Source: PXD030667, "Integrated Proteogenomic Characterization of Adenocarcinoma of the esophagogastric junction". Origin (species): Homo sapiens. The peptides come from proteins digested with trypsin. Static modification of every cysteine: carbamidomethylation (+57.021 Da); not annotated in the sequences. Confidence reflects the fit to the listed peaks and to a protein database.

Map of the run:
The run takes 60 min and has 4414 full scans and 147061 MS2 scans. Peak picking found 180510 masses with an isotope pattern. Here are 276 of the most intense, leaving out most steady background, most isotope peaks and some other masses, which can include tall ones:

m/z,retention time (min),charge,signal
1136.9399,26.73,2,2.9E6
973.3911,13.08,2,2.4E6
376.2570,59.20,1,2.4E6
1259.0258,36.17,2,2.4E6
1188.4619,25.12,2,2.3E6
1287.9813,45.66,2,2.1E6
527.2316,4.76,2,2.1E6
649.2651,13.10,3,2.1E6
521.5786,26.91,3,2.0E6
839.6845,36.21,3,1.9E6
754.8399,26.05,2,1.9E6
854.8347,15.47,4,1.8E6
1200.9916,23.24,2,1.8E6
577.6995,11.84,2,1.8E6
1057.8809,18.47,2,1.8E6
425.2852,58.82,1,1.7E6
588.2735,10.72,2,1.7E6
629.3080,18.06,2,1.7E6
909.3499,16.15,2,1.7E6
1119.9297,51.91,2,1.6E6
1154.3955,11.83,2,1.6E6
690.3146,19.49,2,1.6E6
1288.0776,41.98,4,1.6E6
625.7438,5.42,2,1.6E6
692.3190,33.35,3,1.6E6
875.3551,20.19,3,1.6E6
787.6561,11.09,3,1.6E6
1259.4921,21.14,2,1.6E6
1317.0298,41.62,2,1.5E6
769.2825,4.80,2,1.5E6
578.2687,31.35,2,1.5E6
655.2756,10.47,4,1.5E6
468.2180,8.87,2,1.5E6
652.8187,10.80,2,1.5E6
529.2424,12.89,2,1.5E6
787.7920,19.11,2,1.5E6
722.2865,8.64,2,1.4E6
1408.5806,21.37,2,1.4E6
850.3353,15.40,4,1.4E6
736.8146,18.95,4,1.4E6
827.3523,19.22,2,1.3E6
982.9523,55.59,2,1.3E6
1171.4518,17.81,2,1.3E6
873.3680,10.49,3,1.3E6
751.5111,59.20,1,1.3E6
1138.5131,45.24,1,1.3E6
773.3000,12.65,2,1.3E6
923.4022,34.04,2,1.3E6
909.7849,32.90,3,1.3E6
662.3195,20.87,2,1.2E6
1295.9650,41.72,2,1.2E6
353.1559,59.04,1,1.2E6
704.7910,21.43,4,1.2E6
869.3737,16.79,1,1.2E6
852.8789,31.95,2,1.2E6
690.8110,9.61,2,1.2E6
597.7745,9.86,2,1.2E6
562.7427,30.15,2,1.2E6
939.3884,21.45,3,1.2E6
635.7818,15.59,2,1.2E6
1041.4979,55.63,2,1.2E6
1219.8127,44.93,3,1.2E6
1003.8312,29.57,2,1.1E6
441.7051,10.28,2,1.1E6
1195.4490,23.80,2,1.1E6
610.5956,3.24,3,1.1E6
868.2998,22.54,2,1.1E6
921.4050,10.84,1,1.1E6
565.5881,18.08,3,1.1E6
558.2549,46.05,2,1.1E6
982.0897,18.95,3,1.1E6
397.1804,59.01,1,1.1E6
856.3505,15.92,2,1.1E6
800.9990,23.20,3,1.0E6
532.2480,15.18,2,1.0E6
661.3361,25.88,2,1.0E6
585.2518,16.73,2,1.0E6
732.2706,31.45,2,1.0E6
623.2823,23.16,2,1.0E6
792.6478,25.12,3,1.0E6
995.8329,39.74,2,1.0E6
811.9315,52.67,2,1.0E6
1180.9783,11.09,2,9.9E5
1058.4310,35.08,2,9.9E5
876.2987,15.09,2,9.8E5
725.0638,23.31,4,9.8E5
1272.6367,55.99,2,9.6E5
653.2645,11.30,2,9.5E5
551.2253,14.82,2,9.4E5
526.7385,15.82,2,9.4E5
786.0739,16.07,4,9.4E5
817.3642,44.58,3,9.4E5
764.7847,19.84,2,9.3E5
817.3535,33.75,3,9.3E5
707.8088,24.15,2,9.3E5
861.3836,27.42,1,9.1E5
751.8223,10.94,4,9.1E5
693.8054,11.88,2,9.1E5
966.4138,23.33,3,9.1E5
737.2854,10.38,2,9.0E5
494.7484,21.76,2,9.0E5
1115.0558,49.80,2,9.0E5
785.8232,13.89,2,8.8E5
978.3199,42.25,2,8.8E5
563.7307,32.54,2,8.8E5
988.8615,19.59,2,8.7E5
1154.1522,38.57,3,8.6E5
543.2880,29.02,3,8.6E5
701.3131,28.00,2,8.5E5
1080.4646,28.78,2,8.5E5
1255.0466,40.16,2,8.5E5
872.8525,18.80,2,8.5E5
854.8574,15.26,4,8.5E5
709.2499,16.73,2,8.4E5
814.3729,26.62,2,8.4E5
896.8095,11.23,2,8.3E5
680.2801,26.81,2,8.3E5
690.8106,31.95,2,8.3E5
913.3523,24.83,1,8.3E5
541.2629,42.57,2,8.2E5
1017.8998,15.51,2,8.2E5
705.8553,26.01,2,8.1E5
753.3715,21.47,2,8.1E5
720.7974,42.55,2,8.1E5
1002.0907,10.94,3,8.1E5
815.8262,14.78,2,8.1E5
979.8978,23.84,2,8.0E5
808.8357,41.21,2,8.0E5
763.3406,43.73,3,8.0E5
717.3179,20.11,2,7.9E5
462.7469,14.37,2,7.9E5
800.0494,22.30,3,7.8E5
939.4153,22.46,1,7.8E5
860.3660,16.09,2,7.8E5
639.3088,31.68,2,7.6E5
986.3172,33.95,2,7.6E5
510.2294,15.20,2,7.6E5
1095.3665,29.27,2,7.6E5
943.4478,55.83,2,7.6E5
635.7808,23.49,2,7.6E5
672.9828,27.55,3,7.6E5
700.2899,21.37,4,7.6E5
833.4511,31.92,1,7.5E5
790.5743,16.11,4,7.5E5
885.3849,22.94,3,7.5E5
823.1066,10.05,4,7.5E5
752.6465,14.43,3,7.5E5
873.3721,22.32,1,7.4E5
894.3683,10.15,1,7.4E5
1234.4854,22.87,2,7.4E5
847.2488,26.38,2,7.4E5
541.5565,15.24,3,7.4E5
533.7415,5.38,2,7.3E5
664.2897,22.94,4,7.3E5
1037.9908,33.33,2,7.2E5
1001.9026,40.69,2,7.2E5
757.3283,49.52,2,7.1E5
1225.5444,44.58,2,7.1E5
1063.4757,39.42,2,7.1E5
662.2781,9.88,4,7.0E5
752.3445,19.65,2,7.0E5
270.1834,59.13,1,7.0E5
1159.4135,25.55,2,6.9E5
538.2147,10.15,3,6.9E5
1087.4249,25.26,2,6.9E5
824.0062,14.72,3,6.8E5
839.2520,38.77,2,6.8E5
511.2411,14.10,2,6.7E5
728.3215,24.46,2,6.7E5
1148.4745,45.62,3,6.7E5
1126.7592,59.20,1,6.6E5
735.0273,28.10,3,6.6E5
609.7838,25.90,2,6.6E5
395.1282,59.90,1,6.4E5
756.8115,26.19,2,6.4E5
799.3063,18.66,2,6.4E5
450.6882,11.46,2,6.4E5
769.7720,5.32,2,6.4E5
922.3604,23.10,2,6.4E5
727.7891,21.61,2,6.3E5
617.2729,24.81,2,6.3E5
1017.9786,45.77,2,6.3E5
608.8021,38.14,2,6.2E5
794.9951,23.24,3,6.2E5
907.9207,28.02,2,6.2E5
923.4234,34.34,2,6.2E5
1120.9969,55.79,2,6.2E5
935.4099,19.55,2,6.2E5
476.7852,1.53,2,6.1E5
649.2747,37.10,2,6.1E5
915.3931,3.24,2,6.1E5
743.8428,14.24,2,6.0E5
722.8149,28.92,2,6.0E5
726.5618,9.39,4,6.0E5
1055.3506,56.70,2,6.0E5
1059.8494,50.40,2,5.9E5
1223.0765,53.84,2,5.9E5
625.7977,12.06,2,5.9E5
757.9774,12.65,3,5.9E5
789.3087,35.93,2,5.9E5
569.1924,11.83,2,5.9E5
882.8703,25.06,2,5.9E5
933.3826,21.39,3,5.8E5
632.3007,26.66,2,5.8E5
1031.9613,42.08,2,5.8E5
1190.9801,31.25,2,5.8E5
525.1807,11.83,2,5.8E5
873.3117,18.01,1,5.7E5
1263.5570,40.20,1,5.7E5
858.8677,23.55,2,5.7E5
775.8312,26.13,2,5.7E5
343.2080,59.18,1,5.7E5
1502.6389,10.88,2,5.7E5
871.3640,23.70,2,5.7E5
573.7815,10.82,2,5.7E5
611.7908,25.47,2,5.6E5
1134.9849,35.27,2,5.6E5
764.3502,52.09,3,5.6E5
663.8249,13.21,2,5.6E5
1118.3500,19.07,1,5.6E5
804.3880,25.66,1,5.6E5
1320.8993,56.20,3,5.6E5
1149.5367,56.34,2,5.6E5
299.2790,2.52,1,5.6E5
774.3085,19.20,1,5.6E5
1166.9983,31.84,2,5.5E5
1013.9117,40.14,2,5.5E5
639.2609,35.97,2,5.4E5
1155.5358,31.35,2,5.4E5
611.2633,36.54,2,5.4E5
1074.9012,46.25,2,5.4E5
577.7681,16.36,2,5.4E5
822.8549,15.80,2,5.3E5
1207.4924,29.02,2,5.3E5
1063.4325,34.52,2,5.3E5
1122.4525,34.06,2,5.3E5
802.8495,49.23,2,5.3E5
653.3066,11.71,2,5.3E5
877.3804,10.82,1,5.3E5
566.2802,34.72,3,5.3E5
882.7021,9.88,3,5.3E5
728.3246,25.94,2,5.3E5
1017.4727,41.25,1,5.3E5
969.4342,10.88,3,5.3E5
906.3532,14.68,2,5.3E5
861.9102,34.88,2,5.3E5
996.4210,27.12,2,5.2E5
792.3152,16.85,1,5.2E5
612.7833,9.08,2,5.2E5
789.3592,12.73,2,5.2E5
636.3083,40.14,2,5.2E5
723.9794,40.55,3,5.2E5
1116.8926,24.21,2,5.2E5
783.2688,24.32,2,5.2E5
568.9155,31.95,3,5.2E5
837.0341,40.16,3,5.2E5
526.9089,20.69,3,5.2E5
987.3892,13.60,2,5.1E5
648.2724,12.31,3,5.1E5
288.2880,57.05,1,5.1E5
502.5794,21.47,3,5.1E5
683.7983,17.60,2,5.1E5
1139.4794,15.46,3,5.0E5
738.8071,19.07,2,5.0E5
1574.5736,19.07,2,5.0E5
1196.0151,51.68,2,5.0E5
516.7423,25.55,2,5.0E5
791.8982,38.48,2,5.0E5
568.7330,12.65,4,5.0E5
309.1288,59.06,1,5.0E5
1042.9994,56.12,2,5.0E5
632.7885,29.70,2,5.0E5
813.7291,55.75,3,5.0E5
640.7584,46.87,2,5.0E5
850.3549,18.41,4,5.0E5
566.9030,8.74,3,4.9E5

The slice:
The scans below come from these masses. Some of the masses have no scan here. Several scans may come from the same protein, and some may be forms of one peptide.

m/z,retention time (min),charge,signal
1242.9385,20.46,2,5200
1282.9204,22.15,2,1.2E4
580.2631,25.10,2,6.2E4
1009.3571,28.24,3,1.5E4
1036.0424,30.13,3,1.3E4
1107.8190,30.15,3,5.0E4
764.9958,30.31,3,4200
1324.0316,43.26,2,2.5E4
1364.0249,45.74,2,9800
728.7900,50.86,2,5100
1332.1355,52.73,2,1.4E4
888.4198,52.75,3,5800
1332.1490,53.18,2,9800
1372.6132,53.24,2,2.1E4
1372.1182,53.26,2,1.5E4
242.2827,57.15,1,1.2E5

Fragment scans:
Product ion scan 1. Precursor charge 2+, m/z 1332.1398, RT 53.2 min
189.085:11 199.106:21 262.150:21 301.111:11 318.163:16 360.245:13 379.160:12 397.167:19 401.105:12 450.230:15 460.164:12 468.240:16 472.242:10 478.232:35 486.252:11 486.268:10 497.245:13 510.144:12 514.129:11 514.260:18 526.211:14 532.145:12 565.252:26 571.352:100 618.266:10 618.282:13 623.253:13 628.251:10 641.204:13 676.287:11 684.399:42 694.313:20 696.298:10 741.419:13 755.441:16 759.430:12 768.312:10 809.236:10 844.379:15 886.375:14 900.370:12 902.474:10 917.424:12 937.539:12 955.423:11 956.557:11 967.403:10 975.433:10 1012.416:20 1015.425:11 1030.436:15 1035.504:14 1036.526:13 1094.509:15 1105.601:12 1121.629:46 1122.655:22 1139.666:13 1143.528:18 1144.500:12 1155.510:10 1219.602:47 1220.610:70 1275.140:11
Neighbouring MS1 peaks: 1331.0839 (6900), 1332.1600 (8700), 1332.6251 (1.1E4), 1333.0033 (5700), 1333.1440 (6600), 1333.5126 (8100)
Peak labels:
199.106: a_2
262.150: y_2
397.167: b_4-H2O
472.242: int(PTSVS)
514.260: b_5
571.352: y_5
741.419: y_7-H3PO4
844.379: b_8
937.539: y_9-H3PO4
1012.416: b_10-H2O
1030.436: b_10
1035.504: y_9
1121.629: y_11-H3PO4
1143.528: b_11
1219.602: y_11
1220.610: y_11 isotope
Match: EPTSVSENEGISTIPSPVTS[Phospho]PVLSR
Assignment confidence: more likely than not, 80%
Could also be: EPTSVSENEGISTIPS[Phospho]PVTSPVLSR - less likely, 5%; anything else - less likely, 15%
The peaks do not settle the modification site.

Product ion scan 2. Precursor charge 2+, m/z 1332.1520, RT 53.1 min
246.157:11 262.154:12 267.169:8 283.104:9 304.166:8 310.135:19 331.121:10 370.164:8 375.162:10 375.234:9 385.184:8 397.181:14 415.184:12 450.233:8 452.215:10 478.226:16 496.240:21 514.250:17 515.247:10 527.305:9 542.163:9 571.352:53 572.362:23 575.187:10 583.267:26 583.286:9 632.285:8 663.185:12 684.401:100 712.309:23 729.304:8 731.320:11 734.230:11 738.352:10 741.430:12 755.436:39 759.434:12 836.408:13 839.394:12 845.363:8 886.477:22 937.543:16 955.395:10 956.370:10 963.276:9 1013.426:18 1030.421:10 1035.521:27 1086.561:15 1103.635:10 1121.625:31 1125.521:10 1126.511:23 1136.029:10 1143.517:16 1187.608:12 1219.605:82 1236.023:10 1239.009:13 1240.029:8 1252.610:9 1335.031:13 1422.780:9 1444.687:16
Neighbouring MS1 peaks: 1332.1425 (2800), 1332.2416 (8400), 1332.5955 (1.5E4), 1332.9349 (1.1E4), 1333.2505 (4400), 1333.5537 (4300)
Peak labels:
262.154: y_2
310.135: b_3-H2O
375.234: y_3
415.184: b_4
496.240: b_5-H2O
514.250: b_5
571.352: y_5
583.267: b_6-H2O
712.309: b_7-H2O
738.352: y_6
741.430: y_7-H3PO4
839.394: y_7
937.543: y_9-H3PO4
955.395: b_9-H2O
956.370: b_9-NH3
1013.426: b_10-NH3
1030.421: b_10
1035.521: y_9
1121.625: y_11-H3PO4
1125.521: b_11-H2O
1126.511: b_11-NH3
1143.517: b_11
1219.605: y_11
1422.780: y_14-H3PO4
1444.687: b_14
Match: EPTSVSENEGISTIPSPVTS[Phospho]PVLSR
Assignment confidence: highly likely, 90%

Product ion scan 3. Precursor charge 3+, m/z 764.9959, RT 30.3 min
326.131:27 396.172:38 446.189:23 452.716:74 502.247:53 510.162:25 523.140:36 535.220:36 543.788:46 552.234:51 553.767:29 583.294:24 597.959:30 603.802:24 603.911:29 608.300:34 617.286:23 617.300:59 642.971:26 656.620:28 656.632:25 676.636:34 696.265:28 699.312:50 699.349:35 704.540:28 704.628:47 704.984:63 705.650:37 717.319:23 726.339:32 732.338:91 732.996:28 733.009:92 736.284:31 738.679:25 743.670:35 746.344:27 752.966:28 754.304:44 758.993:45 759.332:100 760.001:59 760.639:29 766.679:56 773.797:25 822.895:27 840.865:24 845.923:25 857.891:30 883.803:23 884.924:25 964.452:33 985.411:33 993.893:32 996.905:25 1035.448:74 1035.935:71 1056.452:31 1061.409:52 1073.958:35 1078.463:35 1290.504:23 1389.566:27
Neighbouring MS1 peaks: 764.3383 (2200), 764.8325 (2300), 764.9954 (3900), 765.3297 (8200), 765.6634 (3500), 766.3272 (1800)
Peak labels:
396.172: b_7^2
452.716: b_8^2
502.247: b_9^2
608.300: b_11-NH3^2
732.338: p-H3PO4^3
758.993: p-H2O^3
759.332: p-NH3^3
822.895: b_15-NH3^2
964.452: b_18-NH3^2
1061.409: y_9
1078.463: y_19^2
1290.504: y_11
1389.566: y_12
Match: HSSDINHLVTQGRESPEGSY[Phospho]
Assignment confidence: about even, 45%
Could also be: HSSDINHLVTQGRES[Phospho]PEGSY - less likely, 5%; anything else - about even, 50%
The peaks do not settle the modification site.

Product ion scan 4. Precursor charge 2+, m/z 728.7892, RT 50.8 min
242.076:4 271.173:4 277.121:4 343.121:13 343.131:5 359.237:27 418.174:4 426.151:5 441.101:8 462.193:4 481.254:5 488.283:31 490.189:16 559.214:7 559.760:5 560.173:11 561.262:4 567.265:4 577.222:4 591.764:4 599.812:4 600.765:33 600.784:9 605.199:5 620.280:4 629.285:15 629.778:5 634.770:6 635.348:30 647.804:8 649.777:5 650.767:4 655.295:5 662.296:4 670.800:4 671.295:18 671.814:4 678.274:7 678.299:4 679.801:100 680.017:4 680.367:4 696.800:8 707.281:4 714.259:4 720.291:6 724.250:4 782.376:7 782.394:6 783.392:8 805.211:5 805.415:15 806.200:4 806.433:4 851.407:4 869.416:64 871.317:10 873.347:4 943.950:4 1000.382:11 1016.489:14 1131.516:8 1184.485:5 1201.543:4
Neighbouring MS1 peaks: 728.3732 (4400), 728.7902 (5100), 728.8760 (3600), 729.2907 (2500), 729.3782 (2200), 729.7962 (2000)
Peak labels:
271.173: y_2-NH3
343.121: b_4-H3PO4
359.237: y_3
441.101: b_4
488.283: y_4
490.189: b_5-H3PO4
577.222: b_6-H3PO4
600.765: y_10-H3PO4^2
629.285: y_11-H3PO4^2
635.348: y_5
678.274: y_11^2
679.801: p-H3PO4^2
696.800: p-CH4SO^2
720.291: p-NH3^2
724.250: b_7-H3PO4
782.394: y_6
805.415: y_7-CH4SO
851.407: y_7-H2O
869.416: y_7
871.317: b_8-H3PO4
1000.382: b_9-H3PO4
1016.489: y_8
1131.516: y_9
1184.485: b_11-H3PO4
Match: TGS[Phospho]DFSM[Oxidation]FEALR
Assignment confidence: highly likely, 90%
Could also be: T[Phospho]GSDFSM[Oxidation]FEALR - less likely, 5%
The peaks do not settle the modification site.

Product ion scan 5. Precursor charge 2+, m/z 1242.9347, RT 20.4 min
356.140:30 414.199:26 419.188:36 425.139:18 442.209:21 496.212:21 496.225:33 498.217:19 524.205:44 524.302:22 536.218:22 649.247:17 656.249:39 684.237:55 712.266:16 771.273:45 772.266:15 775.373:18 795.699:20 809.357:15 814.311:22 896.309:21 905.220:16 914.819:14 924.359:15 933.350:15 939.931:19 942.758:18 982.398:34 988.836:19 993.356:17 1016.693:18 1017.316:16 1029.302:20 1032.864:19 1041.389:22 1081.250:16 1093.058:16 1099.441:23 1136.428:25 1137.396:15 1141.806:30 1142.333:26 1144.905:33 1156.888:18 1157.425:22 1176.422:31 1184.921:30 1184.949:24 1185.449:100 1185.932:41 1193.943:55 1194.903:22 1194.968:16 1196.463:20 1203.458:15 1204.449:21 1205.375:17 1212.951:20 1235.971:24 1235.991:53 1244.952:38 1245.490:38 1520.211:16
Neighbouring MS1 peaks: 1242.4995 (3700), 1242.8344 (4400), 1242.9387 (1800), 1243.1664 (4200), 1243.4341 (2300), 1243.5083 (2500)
Peak labels:
419.188: y_3
425.139: b_4
496.212: a_5
524.205: b_5
649.247: y_5
684.237: b_6
771.273: b_7
1136.428: y_22-H3PO4^2
1176.422: y_22-H2O^2
1185.449: y_22^2
1193.943: p-H3PO4^2
Match: DGDHVCSPTGPASS[Phospho]SGEDDDEDR
Assignment confidence: less likely, 30%
Could also be: DGDHVCSPTGPASSS[Phospho]GEDDDEDR - less likely, 25%; DGDHVCSPTGPAS[Phospho]SSGEDDDEDR - less likely, 20%; DGDHVCSPT[Phospho]GPASSSGEDDDEDR - less likely, 10%
The peaks do not settle the modification site.

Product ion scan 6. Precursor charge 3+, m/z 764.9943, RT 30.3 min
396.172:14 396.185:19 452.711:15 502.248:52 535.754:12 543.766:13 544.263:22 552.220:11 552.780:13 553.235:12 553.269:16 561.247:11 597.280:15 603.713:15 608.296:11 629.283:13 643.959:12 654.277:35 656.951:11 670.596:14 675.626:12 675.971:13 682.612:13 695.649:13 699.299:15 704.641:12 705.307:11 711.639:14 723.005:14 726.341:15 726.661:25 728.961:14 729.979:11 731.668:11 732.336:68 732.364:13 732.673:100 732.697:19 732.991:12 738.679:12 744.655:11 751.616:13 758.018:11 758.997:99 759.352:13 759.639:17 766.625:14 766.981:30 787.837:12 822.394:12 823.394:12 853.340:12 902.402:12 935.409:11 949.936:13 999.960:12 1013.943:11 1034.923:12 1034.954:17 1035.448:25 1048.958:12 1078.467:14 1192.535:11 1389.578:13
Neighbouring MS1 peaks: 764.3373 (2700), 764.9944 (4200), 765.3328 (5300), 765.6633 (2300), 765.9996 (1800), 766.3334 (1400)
Peak labels:
396.172: b_7^2
452.711: b_8^2
502.248: b_9^2
543.766: b_10-H2O^2
544.263: b_10-NH3^2
552.220: y_5
552.780: b_10^2
608.296: b_11-NH3^2
654.277: b_6
732.336: p-H3PO4^3
732.673: p-H3PO4^3 isotope
758.997: p-H2O^3
822.394: b_15-H3PO4^2
1034.954: y_18^2
1035.448: y_18^2 isotope
1078.467: y_19^2
1192.535: y_11-H3PO4
1389.578: y_12
Match: HSSDINHLVTQGRES[Phospho]PEGSY
Assignment confidence: about even, 40%
Could also be: HSSDINHLVT[Phospho]QGRESPEGSY - less likely, 15%; HSSDINHLVTQGRESPEGSY[Phospho] - less likely, 10%; anything else - less likely, 35%
The peaks do not settle the modification site.

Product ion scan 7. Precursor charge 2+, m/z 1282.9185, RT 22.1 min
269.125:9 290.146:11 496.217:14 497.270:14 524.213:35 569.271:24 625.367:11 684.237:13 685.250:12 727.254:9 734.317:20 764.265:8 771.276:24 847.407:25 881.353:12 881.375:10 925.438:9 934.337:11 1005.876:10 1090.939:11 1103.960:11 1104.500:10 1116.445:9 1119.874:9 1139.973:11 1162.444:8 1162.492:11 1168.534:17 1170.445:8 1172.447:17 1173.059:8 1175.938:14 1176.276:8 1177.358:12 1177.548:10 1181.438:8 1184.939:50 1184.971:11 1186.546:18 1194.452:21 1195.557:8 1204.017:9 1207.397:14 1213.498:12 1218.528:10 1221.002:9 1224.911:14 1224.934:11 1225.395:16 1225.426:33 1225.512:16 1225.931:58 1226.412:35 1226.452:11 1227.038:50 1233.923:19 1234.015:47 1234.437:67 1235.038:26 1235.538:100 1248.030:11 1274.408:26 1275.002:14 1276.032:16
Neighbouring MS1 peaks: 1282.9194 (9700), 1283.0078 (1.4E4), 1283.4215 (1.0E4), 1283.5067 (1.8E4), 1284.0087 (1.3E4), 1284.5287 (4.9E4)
Peak labels:
290.146: y_2
496.217: a_5
524.213: b_5
684.237: b_6
764.265: y_6
771.276: b_7
1225.395: y_22^2
1233.923: p-H3PO4^2
1274.408: p-NH3^2
Match: DGDHVCSPTGPASS[Phospho]S[Phospho]GEDDDEDR
Assignment confidence: less likely, 25%
Could also be: DGDHVCSPTGPAS[Phospho]S[Phospho]SGEDDDEDR - less likely, 20%; DGDHVCSPTGPAS[Phospho]SS[Phospho]GEDDDEDR - less likely, 15%; DGDHVCSPT[Phospho]GPASS[Phospho]SGEDDDEDR - less likely, 10%; anything else - less likely, 30%
The peaks do not settle the modification site.

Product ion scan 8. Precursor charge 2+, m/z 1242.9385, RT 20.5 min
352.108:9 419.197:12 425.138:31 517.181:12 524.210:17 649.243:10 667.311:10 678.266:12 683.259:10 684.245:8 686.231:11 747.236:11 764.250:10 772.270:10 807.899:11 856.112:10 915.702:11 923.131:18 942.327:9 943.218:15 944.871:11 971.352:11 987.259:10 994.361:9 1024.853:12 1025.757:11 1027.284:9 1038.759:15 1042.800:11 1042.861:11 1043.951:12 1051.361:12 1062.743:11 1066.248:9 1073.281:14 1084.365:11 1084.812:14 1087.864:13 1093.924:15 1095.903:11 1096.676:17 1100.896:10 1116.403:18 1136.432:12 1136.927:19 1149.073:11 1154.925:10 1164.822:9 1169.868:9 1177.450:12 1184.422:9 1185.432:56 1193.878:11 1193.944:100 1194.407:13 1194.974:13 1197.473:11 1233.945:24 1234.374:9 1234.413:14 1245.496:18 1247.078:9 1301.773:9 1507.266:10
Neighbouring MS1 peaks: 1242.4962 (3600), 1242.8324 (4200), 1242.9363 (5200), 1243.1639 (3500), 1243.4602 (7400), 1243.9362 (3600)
Peak labels:
425.138: b_4
517.181: y_4-NH3
524.210: b_5
649.243: y_5
684.245: b_6
747.236: y_6-NH3
1024.853: b_20-H2O^2
1136.432: y_22-H3PO4^2
1136.927: y_22-H3PO4^2 isotope
1185.432: y_22^2
1193.944: p-H3PO4^2
1194.407: y_11-NH3
1233.945: p-H2O^2
1234.413: p-NH3^2
Match: DGDHVCS[Phospho]PTGPASSSGEDDDEDR
Assignment confidence: less likely, 20%
Could also be: DGDHVCSPTGPASS[Phospho]SGEDDDEDR - less likely, 10%; DGDHVCSPTGPASSS[Phospho]GEDDDEDR - less likely, 10%; DGDHVCSPTGPAS[Phospho]SSGEDDDEDR - less likely, 10%; anything else - about even, 50%
The peaks do not settle the modification site.

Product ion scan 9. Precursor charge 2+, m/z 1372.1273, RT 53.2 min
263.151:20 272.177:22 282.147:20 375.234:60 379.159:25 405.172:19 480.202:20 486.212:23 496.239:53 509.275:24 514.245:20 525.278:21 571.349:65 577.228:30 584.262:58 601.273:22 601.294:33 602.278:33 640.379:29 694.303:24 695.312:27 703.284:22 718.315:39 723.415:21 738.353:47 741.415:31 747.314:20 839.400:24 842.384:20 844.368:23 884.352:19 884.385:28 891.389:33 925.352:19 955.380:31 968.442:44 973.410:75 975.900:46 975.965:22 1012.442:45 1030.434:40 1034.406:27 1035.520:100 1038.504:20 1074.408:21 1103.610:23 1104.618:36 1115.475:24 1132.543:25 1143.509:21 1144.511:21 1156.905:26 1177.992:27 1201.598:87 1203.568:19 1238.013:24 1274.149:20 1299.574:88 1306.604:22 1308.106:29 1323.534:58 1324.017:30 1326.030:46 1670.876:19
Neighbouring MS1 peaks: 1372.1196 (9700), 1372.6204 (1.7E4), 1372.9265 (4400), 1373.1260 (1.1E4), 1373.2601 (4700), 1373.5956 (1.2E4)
Relative to scan 2, the neutral mass is about 79.95 Da heavier. Shared peaks include scan 2's b_5, b_10, b_11, y_3, y_5, y_6, y_7 and y_9. Shifted by that mass: scan 2's y_11 to 1299.574.
Peak labels:
375.234: y_3
496.239: b_5-H2O
514.245: b_5
571.349: y_5
601.273: b_6
640.379: y_6-H3PO4
738.353: y_6
741.415: y_7-H3PO4
839.400: y_7
844.368: b_8
973.410: b_9
1030.434: b_10
1035.520: y_9
1143.509: b_11
1144.511: b_11 isotope
1201.598: y_11-H3PO4
1299.574: y_11
Match: EPTSVSENEGISTIPS[Phospho]PVTS[Phospho]PVLSR
Assignment confidence: almost certain, 98%

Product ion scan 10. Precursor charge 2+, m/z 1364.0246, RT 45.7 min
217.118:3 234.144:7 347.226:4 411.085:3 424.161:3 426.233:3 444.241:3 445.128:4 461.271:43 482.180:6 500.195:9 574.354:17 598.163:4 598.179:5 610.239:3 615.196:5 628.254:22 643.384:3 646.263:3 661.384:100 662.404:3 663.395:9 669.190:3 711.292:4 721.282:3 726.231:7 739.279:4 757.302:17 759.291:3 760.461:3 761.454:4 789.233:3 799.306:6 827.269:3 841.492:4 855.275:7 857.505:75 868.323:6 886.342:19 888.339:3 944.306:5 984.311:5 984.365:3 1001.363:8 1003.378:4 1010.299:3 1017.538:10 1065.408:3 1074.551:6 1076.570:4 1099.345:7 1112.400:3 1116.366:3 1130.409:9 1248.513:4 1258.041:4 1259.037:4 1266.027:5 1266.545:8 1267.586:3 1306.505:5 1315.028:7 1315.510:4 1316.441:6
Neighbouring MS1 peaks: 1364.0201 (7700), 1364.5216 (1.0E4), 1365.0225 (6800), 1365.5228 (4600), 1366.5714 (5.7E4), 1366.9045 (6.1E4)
Peak labels:
217.118: y_2-NH3
234.144: y_2
347.226: y_3
444.241: y_4-NH3
461.271: y_4
500.195: b_5-H3PO4
574.354: y_5
598.179: b_5
628.254: b_6-H3PO4
643.384: y_6-H2O
661.384: y_6
726.231: b_6
757.302: b_7-H3PO4
760.461: y_7
855.275: b_7
857.505: y_8
886.342: b_8-H3PO4
984.311: b_8
1001.363: b_9-H3PO4
1017.538: y_9
1074.551: y_10
1099.345: b_9
1130.409: b_10-H3PO4
1315.028: p-H3PO4^2
Match: S[Phospho]DISDQEEDEES[Phospho]EGCPVSINLSK
Assignment confidence: about even, 55%
Could also be: SDIS[Phospho]DQEEDEES[Phospho]EGCPVSINLSK - about even, 45%
The peaks do not settle the modification site.

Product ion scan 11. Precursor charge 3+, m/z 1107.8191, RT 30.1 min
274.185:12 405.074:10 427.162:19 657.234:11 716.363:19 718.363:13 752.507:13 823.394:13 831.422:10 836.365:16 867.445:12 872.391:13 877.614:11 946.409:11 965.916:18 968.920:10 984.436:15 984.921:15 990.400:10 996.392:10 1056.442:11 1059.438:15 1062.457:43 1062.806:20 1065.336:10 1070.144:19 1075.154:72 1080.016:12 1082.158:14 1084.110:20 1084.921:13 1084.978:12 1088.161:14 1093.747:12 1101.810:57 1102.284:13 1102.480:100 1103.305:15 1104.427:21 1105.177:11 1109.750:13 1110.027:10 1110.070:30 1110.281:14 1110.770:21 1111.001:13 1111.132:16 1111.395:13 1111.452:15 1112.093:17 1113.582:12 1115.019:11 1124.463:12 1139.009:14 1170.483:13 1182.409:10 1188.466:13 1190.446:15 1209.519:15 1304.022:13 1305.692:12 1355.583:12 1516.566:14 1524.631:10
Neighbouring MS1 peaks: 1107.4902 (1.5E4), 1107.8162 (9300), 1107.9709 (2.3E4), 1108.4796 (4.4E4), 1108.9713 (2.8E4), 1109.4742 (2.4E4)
Peak labels:
274.185: y_2
427.162: b_4
716.363: y_6
946.409: y_8
984.436: b_17^2
1056.442: b_19^2
1075.154: p-H3PO4^3
1101.810: p-H2O^3
1111.001: y_20-H3PO4^2
1209.519: y_21^2
1524.631: b_27^2
Match: HSSDINHLVTQGRES[Phospho]PEGSYTDDANQEVR
Assignment confidence: about even, 60%
Could also be: HS[Phospho]SDINHLVTQGRESPEGSYTDDANQEVR - less likely, 10%; HSS[Phospho]DINHLVTQGRESPEGSYTDDANQEVR - less likely, 5%; HSSDINHLVT[Phospho]QGRESPEGSYTDDANQEVR - less likely, 5%; anything else - less likely, 20%
The peaks do not settle the modification site.

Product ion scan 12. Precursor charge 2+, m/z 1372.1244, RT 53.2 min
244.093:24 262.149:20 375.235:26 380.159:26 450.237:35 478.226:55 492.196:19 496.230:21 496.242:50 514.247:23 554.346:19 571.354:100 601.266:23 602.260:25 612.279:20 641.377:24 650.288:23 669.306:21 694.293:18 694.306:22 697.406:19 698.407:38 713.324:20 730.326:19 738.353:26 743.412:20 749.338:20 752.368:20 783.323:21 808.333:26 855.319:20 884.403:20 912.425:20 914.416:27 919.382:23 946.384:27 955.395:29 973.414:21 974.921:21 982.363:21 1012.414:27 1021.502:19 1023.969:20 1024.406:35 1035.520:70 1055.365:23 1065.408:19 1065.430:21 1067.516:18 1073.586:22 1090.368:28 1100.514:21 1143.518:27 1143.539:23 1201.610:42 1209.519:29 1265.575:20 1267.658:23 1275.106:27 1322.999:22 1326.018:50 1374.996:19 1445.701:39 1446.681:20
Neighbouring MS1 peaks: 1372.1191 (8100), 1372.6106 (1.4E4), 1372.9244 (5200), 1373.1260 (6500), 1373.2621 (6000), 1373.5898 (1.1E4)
Same precursor as scan 9 and at about the same time. Recurring here: that scan's b_5, b_9, b_11, y_3, y_5, y_6 and y_9.
Peak labels:
262.149: y_2
375.235: y_3
496.242: b_5-H2O
514.247: b_5
571.354: y_5
730.326: b_7
738.353: y_6
955.395: b_9-H2O
973.414: b_9
1012.414: b_10-H2O
1035.520: y_9
1143.518: b_11
1201.610: y_11-H3PO4
Match: EPTSVSENEGISTIPS[Phospho]PVTS[Phospho]PVLSR
Assignment confidence: highly likely, 85%
Could also be: anything else - less likely, 15%

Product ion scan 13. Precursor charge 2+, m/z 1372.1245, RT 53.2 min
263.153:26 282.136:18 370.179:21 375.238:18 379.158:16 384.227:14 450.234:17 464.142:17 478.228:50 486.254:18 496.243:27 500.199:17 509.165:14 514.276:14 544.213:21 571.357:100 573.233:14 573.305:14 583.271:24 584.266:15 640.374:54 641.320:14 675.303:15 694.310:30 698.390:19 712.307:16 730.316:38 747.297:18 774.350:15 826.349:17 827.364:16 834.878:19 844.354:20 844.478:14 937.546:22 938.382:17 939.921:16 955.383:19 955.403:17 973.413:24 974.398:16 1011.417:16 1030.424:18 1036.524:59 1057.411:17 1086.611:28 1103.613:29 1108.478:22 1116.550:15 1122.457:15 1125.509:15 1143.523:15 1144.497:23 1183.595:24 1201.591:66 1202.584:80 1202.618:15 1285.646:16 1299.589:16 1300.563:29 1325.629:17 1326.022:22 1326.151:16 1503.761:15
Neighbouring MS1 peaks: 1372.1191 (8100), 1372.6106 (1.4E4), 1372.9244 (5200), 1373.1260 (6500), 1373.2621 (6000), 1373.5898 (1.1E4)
Same precursor as scan 12 and at about the same time. Recurring here: that scan's b_7, b_9, b_11, y_3 and y_5.
Peak labels:
375.238: y_3
496.243: b_5-H2O
571.357: y_5
583.271: b_6-H2O
640.374: y_6-H3PO4
712.307: b_7-H2O
730.316: b_7
826.349: b_8-H2O
844.354: b_8
937.546: y_9-H3PO4
955.403: b_9-H2O
973.413: b_9
1030.424: b_10
1125.509: b_11-H2O
1143.523: b_11
1201.591: y_11-H3PO4
1202.584: y_11-H3PO4 isotope
1299.589: y_11
Match: EPTSVSENEGISTIPS[Phospho]PVTS[Phospho]PVLSR
Assignment confidence: highly likely, 90%

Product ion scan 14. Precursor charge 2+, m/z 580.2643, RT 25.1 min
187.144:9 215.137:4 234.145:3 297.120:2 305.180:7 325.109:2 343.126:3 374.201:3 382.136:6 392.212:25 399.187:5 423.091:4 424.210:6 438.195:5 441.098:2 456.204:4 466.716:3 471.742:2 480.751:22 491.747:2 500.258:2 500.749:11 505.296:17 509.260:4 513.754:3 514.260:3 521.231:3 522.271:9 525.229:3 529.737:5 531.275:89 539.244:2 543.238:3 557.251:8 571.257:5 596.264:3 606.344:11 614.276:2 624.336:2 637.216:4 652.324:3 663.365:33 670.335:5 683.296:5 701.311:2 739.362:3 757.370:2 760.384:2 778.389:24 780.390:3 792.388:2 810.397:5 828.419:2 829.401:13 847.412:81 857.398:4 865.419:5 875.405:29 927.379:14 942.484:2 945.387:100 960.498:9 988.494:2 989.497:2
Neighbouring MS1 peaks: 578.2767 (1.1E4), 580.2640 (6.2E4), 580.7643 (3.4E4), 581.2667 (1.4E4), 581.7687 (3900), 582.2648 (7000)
Peak labels:
187.144: a_2
215.137: b_2
234.145: y_2
305.180: y_3
374.201: y_4-H2O
382.136: b_3
392.212: y_4
399.187: b_4-H3PO4
424.210: y_9-H3PO4^2
441.098: int(S[Phospho]DGT)
456.204: b_5-H3PO4
480.751: y_10-H3PO4^2
505.296: y_5
521.231: y_10-NH3^2
529.737: y_10^2
531.275: p-H3PO4^2
557.251: b_6-H3PO4
571.257: p-H2O^2
606.344: y_6
637.216: b_6-H2O
663.365: y_7
670.335: b_7-H3PO4
757.370: b_8-H3PO4
760.384: y_8-H2O
778.389: y_8
847.412: y_9-H3PO4
927.379: y_9-H2O
945.387: y_9
960.498: y_10-H3PO4
Match: TIS[Phospho]DGTISASK
Assignment confidence: almost certain, 99%

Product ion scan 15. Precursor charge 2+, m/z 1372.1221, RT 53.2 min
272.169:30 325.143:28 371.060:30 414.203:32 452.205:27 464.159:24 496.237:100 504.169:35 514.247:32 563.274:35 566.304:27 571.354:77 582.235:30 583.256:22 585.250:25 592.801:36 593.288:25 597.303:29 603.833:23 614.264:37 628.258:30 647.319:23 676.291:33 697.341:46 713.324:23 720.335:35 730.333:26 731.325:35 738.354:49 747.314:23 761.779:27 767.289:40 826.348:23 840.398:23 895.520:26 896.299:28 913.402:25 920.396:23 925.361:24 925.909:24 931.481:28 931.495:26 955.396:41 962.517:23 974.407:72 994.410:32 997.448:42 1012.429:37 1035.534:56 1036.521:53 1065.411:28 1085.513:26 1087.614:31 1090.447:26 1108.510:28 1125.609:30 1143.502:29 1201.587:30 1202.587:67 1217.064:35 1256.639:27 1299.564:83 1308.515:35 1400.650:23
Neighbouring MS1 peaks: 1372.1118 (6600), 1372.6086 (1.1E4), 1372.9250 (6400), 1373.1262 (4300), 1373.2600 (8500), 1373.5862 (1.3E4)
Same precursor as scan 12 and at about the same time. Shared peaks include that scan's b_5, b_7, b_11, y_5, y_6 and y_9.
Peak labels:
496.237: b_5-H2O
514.247: b_5
571.354: y_5
720.335: y_6-H2O
730.333: b_7
738.354: y_6
826.348: b_8-H2O
955.396: b_9-H2O
1012.429: b_10-H2O
1035.534: y_9
1143.502: b_11
1201.587: y_11-H3PO4
1299.564: y_11
Match: EPTSVSENEGISTIPS[Phospho]PVTS[Phospho]PVLSR
Assignment confidence: highly likely, 85%
Could also be: anything else - less likely, 15%

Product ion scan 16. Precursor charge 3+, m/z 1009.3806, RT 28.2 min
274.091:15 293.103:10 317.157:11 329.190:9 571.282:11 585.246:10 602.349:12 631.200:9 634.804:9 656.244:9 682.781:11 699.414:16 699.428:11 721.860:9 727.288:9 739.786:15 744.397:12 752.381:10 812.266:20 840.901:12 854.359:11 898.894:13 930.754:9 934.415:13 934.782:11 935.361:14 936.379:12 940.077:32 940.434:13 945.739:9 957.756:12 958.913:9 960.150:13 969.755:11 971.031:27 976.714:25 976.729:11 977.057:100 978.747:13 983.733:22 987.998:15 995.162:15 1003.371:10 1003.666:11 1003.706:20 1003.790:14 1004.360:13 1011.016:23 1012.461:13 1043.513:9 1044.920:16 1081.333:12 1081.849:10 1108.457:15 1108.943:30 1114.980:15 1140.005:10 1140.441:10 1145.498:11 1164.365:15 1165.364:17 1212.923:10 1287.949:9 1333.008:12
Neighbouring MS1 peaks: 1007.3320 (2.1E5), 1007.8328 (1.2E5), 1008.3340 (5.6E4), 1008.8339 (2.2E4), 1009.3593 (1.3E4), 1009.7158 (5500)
Peak labels:
571.282: y_10-NH3^2
585.246: b_5-H3PO4
602.349: y_5
699.414: y_6
812.266: b_6
934.782: b_14^2
976.729: p-H3PO4^3
1003.371: p-H2O^3
1003.706: p-NH3^3
1164.365: b_18^2
1212.923: b_19^2
Match: KDEET[Phospho]EESEYDS[Phospho]EHENSEPVTNIR
Assignment confidence: less likely, 10%
Could also be: KDEET[Phospho]EES[Phospho]EYDSEHENSEPVTNIR - less likely, 10%; KDEETEES[Phospho]EYDS[Phospho]EHENSEPVTNIR - less likely, 5%; KDEET[Phospho]EESEY[Phospho]DSEHENSEPVTNIR - less likely, 5%; anything else - more likely than not, 70%
The peaks do not settle the modification site.

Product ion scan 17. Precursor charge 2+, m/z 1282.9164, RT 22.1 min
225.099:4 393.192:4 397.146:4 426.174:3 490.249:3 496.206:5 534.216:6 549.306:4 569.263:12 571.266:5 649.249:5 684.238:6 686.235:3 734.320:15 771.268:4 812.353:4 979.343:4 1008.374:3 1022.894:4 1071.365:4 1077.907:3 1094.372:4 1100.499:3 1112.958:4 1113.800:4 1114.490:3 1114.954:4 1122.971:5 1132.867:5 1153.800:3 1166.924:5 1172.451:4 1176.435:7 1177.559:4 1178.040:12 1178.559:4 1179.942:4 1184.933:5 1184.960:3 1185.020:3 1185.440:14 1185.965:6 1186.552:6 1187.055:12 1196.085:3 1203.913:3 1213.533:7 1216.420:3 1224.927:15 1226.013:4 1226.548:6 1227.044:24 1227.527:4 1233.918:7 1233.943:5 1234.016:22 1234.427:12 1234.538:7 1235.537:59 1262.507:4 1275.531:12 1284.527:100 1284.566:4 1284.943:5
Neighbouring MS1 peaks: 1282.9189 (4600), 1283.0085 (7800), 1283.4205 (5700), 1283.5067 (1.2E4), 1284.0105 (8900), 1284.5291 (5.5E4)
Peak labels:
534.216: y_4
649.249: y_5
684.238: b_6
771.268: b_7
1008.374: b_10-H2O
1176.435: y_22-H3PO4^2
1216.420: y_22-H2O^2
1233.943: p-H3PO4^2
Match: DGDHVCSPTGPASS[Phospho]S[Phospho]GEDDDEDR
Assignment confidence: less likely, 15%
Could also be: DGDHVCSPTGPAS[Phospho]S[Phospho]SGEDDDEDR - less likely, 15%; DGDHVCSPTGPAS[Phospho]SS[Phospho]GEDDDEDR - less likely, 15%; DGDHVCSPT[Phospho]GPASSS[Phospho]GEDDDEDR - less likely, 5%; anything else - about even, 50%
The peaks do not settle the modification site.

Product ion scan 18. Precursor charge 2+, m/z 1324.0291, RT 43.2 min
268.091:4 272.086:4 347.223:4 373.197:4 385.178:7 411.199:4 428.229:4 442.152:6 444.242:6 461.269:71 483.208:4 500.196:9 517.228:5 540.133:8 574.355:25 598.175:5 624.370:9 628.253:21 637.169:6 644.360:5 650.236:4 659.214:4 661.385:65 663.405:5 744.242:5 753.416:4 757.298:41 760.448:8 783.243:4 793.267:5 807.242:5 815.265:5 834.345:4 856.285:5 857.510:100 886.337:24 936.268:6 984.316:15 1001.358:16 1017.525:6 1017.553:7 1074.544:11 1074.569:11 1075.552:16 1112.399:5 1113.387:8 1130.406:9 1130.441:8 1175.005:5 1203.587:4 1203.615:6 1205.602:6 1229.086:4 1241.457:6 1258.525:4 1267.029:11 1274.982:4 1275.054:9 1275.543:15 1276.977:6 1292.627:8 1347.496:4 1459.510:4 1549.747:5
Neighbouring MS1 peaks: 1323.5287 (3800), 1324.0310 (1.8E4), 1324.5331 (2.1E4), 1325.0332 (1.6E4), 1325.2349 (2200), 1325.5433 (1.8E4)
Peak labels:
347.223: y_3
385.178: b_4-H3PO4
444.242: y_4-NH3
461.269: y_4
500.196: b_5-H3PO4
574.355: y_5
598.175: b_5
624.370: int(PVSINL)
628.253: b_6-H3PO4
644.360: y_6-NH3
661.385: y_6
757.298: b_7-H3PO4
760.448: y_7
857.510: y_8
886.337: b_8-H3PO4
984.316: b_8
1001.358: b_9-H3PO4
1017.553: y_9
1074.569: y_10
1130.406: b_10-H3PO4
1203.615: y_11
1275.054: p-H3PO4^2
Match: S[Phospho]DISDQEEDEESEGCPVSINLSK
Assignment confidence: about even, 60%
Could also be: SDIS[Phospho]DQEEDEESEGCPVSINLSK - about even, 40%
The peaks do not settle the modification site.

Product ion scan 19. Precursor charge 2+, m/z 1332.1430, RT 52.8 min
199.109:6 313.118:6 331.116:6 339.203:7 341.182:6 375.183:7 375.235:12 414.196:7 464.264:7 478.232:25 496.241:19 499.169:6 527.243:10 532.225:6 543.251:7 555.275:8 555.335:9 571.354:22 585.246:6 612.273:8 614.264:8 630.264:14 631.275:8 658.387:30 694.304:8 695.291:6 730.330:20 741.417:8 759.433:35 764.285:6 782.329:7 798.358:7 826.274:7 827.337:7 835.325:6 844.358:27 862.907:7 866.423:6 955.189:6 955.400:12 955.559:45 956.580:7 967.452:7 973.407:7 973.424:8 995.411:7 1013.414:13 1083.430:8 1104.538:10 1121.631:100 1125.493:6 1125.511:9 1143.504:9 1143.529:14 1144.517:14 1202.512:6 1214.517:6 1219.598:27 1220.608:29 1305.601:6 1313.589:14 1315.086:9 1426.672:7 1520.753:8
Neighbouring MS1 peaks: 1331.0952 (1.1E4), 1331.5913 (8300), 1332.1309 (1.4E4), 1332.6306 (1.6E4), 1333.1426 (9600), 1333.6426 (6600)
The same precursor as scan 2 and at about the same time. A modification may sit on another residue here, which would move the fragments between the two sites. Recurring here: that scan's b_11, y_3, y_5 and y_11.
Peak labels:
199.109: a_2
375.183: int(TSVS)
375.235: y_3
414.196: int(NEGI)
496.241: b_5-H2O
571.354: y_5
658.387: y_6
730.330: b_7
741.417: y_7-H2O
759.433: y_7
827.337: b_8-NH3
844.358: b_8
955.400: b_9-H2O
955.559: y_9
973.407: b_9
1013.414: b_10-NH3
1104.538: y_10-H2O
1121.631: y_11-H3PO4
1125.511: b_11-H2O
1143.504: b_11
1219.598: y_11
1220.608: y_11 isotope
1313.589: b_13-H2O
1426.672: b_14-H2O
1520.753: y_14
Match: EPTSVSENEGISTIPS[Phospho]PVTSPVLSR
Assignment confidence: highly likely, 90%

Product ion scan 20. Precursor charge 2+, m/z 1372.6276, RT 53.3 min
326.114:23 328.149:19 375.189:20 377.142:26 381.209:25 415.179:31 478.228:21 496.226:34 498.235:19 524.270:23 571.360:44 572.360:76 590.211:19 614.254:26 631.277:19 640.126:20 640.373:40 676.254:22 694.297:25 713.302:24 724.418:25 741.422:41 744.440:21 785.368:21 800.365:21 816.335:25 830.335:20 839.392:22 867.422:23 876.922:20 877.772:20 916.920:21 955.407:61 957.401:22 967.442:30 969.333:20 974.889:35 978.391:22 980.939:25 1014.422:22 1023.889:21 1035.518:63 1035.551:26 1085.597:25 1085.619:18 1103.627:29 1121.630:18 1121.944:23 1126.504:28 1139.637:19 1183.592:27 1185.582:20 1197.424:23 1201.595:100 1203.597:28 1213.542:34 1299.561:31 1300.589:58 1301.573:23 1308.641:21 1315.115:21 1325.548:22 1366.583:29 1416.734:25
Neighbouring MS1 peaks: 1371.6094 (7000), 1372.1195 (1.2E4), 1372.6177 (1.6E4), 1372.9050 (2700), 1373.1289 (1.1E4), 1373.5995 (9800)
Peak labels:
328.149: b_3
415.179: b_4
571.360: y_5
572.360: y_5 isotope
640.373: y_6-H3PO4
741.422: y_7-H3PO4
839.392: y_7
876.922: y_16-H2O^2
955.407: b_9-H2O
1035.518: y_9
1201.595: y_11-H3PO4
1299.561: y_11
Match: EPTSVSENEGISTIPS[Phospho]PVTS[Phospho]PVLSR picked at isotope +1
Assignment confidence: about even, 60%
Could also be: EPTSVSENEGISTIPS[Phospho]PVTSPVLS[Phospho]R picked at isotope +1 - less likely, 5%; anything else - less likely, 35%
The peaks do not settle the modification site.

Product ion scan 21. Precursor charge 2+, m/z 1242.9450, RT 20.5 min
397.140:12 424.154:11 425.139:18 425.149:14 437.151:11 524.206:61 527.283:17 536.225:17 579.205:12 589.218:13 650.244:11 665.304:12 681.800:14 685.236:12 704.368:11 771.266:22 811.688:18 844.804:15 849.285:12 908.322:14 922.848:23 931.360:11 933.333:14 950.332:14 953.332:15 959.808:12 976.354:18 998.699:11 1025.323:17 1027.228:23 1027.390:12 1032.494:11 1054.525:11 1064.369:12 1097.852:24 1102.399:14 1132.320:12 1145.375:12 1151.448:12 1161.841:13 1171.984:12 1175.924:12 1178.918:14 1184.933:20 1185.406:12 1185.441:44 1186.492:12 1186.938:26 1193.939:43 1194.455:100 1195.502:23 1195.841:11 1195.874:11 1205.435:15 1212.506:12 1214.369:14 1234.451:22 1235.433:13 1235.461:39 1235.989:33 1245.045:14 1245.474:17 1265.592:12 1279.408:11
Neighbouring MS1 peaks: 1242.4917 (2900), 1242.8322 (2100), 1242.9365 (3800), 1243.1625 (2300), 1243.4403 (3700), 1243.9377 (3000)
Peak labels:
425.139: b_4
524.206: b_5
771.266: b_7
849.285: y_16-NH3^2
950.332: y_8
976.354: b_19^2
1185.441: y_22^2
1193.939: p-H3PO4^2
1234.451: p-NH3^2
Match: DGDHVCSPTGPASSS[Phospho]GEDDDEDR
Assignment confidence: less likely, 35%
Could also be: DGDHVCSPTGPAS[Phospho]SSGEDDDEDR - less likely, 20%; DGDHVCSPTGPASS[Phospho]SGEDDDEDR - less likely, 20%; DGDHVCSPT[Phospho]GPASSSGEDDDEDR - less likely, 5%; anything else - less likely, 20%
The peaks do not settle the modification site.

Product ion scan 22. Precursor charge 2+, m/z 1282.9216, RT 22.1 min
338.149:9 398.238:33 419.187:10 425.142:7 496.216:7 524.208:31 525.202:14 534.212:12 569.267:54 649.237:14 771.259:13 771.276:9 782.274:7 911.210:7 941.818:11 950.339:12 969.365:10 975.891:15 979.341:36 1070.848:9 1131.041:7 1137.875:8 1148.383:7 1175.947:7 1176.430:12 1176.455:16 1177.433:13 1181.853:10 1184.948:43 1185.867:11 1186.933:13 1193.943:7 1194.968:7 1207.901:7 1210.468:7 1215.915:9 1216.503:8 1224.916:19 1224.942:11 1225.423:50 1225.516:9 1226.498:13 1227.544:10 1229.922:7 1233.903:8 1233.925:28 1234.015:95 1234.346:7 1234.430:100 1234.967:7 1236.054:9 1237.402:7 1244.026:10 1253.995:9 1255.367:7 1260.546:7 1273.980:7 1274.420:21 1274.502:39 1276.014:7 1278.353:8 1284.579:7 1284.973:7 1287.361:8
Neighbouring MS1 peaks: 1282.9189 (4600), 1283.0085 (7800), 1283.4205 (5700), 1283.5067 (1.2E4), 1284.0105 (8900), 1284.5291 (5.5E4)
Peak labels:
419.187: y_3
425.142: b_4
496.216: a_5
524.208: b_5
534.212: y_4
649.237: y_5
771.276: b_7
950.339: y_8
969.365: b_9
1070.848: y_19^2
1176.430: y_22-H3PO4^2
1176.455: b_12-H2O
1225.423: y_22^2
1233.925: p-H3PO4^2
1274.420: p-NH3^2
Match: DGDHVCSPTGPASS[Phospho]S[Phospho]GEDDDEDR
Assignment confidence: less likely, 35%
Could also be: DGDHVCSPTGPAS[Phospho]SS[Phospho]GEDDDEDR - less likely, 25%; DGDHVCSPTGPAS[Phospho]S[Phospho]SGEDDDEDR - less likely, 15%; anything else - less likely, 25%
The peaks do not settle the modification site.

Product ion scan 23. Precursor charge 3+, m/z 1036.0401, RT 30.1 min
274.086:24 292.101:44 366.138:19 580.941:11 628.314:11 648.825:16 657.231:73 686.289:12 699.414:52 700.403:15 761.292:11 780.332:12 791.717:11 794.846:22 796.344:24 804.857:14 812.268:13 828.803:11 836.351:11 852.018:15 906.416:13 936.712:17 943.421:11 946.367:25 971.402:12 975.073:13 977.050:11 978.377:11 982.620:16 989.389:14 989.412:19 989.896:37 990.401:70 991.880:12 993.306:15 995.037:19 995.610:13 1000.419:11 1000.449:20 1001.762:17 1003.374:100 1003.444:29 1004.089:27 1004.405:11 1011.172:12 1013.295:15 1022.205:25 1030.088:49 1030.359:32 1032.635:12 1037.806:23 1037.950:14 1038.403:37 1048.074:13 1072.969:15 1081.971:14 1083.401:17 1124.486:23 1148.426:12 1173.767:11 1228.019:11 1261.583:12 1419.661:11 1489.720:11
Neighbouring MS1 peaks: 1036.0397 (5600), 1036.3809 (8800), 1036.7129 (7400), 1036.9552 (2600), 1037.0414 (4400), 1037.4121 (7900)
Peak labels: no ion series assigned
Match: not identified

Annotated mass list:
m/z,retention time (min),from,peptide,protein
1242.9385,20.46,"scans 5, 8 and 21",DGDHVCSPTGPASSS[Phospho]GEDDDEDR (site uncertain),DDHD1
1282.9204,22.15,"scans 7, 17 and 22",DGDHVCSPTGPASS[Phospho]S[Phospho]GEDDDEDR (only a guess),"DDHD1, if the peptide is right"
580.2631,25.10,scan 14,TIS[Phospho]DGTISASK,FNBP1L
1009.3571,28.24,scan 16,KDEET[Phospho]EESEYDS[Phospho]EHENSEPVTNIR (only a guess),"PCM1, if the peptide is right"
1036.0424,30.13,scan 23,unknown,-
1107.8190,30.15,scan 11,HSSDINHLVTQGRES[Phospho]PEGSYTDDANQEVR (uncertain),"FNBP1L, if the peptide is right"
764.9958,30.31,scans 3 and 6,HSSDINHLVTQGRESPEGSY[Phospho] (only a guess),"FNBP1L, if the peptide is right"
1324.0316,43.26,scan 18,S[Phospho]DISDQEEDEESEGCPVSINLSK (site uncertain),PCM1
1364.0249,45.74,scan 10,S[Phospho]DISDQEEDEES[Phospho]EGCPVSINLSK (site uncertain),PCM1
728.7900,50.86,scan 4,TGS[Phospho]DFSM[Oxidation]FEALR (site uncertain),PCM1
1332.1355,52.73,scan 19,EPTSVSENEGISTIPS[Phospho]PVTSPVLSR,DDHD1
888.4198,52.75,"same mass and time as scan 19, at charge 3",EPTSVSENEGISTIPS[Phospho]PVTSPVLSR,DDHD1
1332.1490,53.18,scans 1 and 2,EPTSVSENEGISTIPSPVTS[Phospho]PVLSR,DDHD1
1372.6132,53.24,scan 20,EPTSVSENEGISTIPS[Phospho]PVTS[Phospho]PVLSR picked at isotope +1 (uncertain),"DDHD1, if the peptide is right"
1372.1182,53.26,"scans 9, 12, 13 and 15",EPTSVSENEGISTIPS[Phospho]PVTS[Phospho]PVLSR,DDHD1
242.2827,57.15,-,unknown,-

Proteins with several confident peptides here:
- Scans 1, 2, 5, 9, 12, 13, 15, 19 and 21: 2 peptides of Phospholipase DDHD1 (DDHD1, Q8NEL9). These scans cover residues 211-233 and 708-732 of its 900 residues. Scans 7, 8, 17, 20 and 22 may belong here too.
- Scans 4, 10 and 18: 2 peptides of Pericentriolar material 1 protein (PCM1, Q15154). These scans cover residues 1371-1382 and 1765-1787 of its 2024 residues. Scan 16 may belong here too.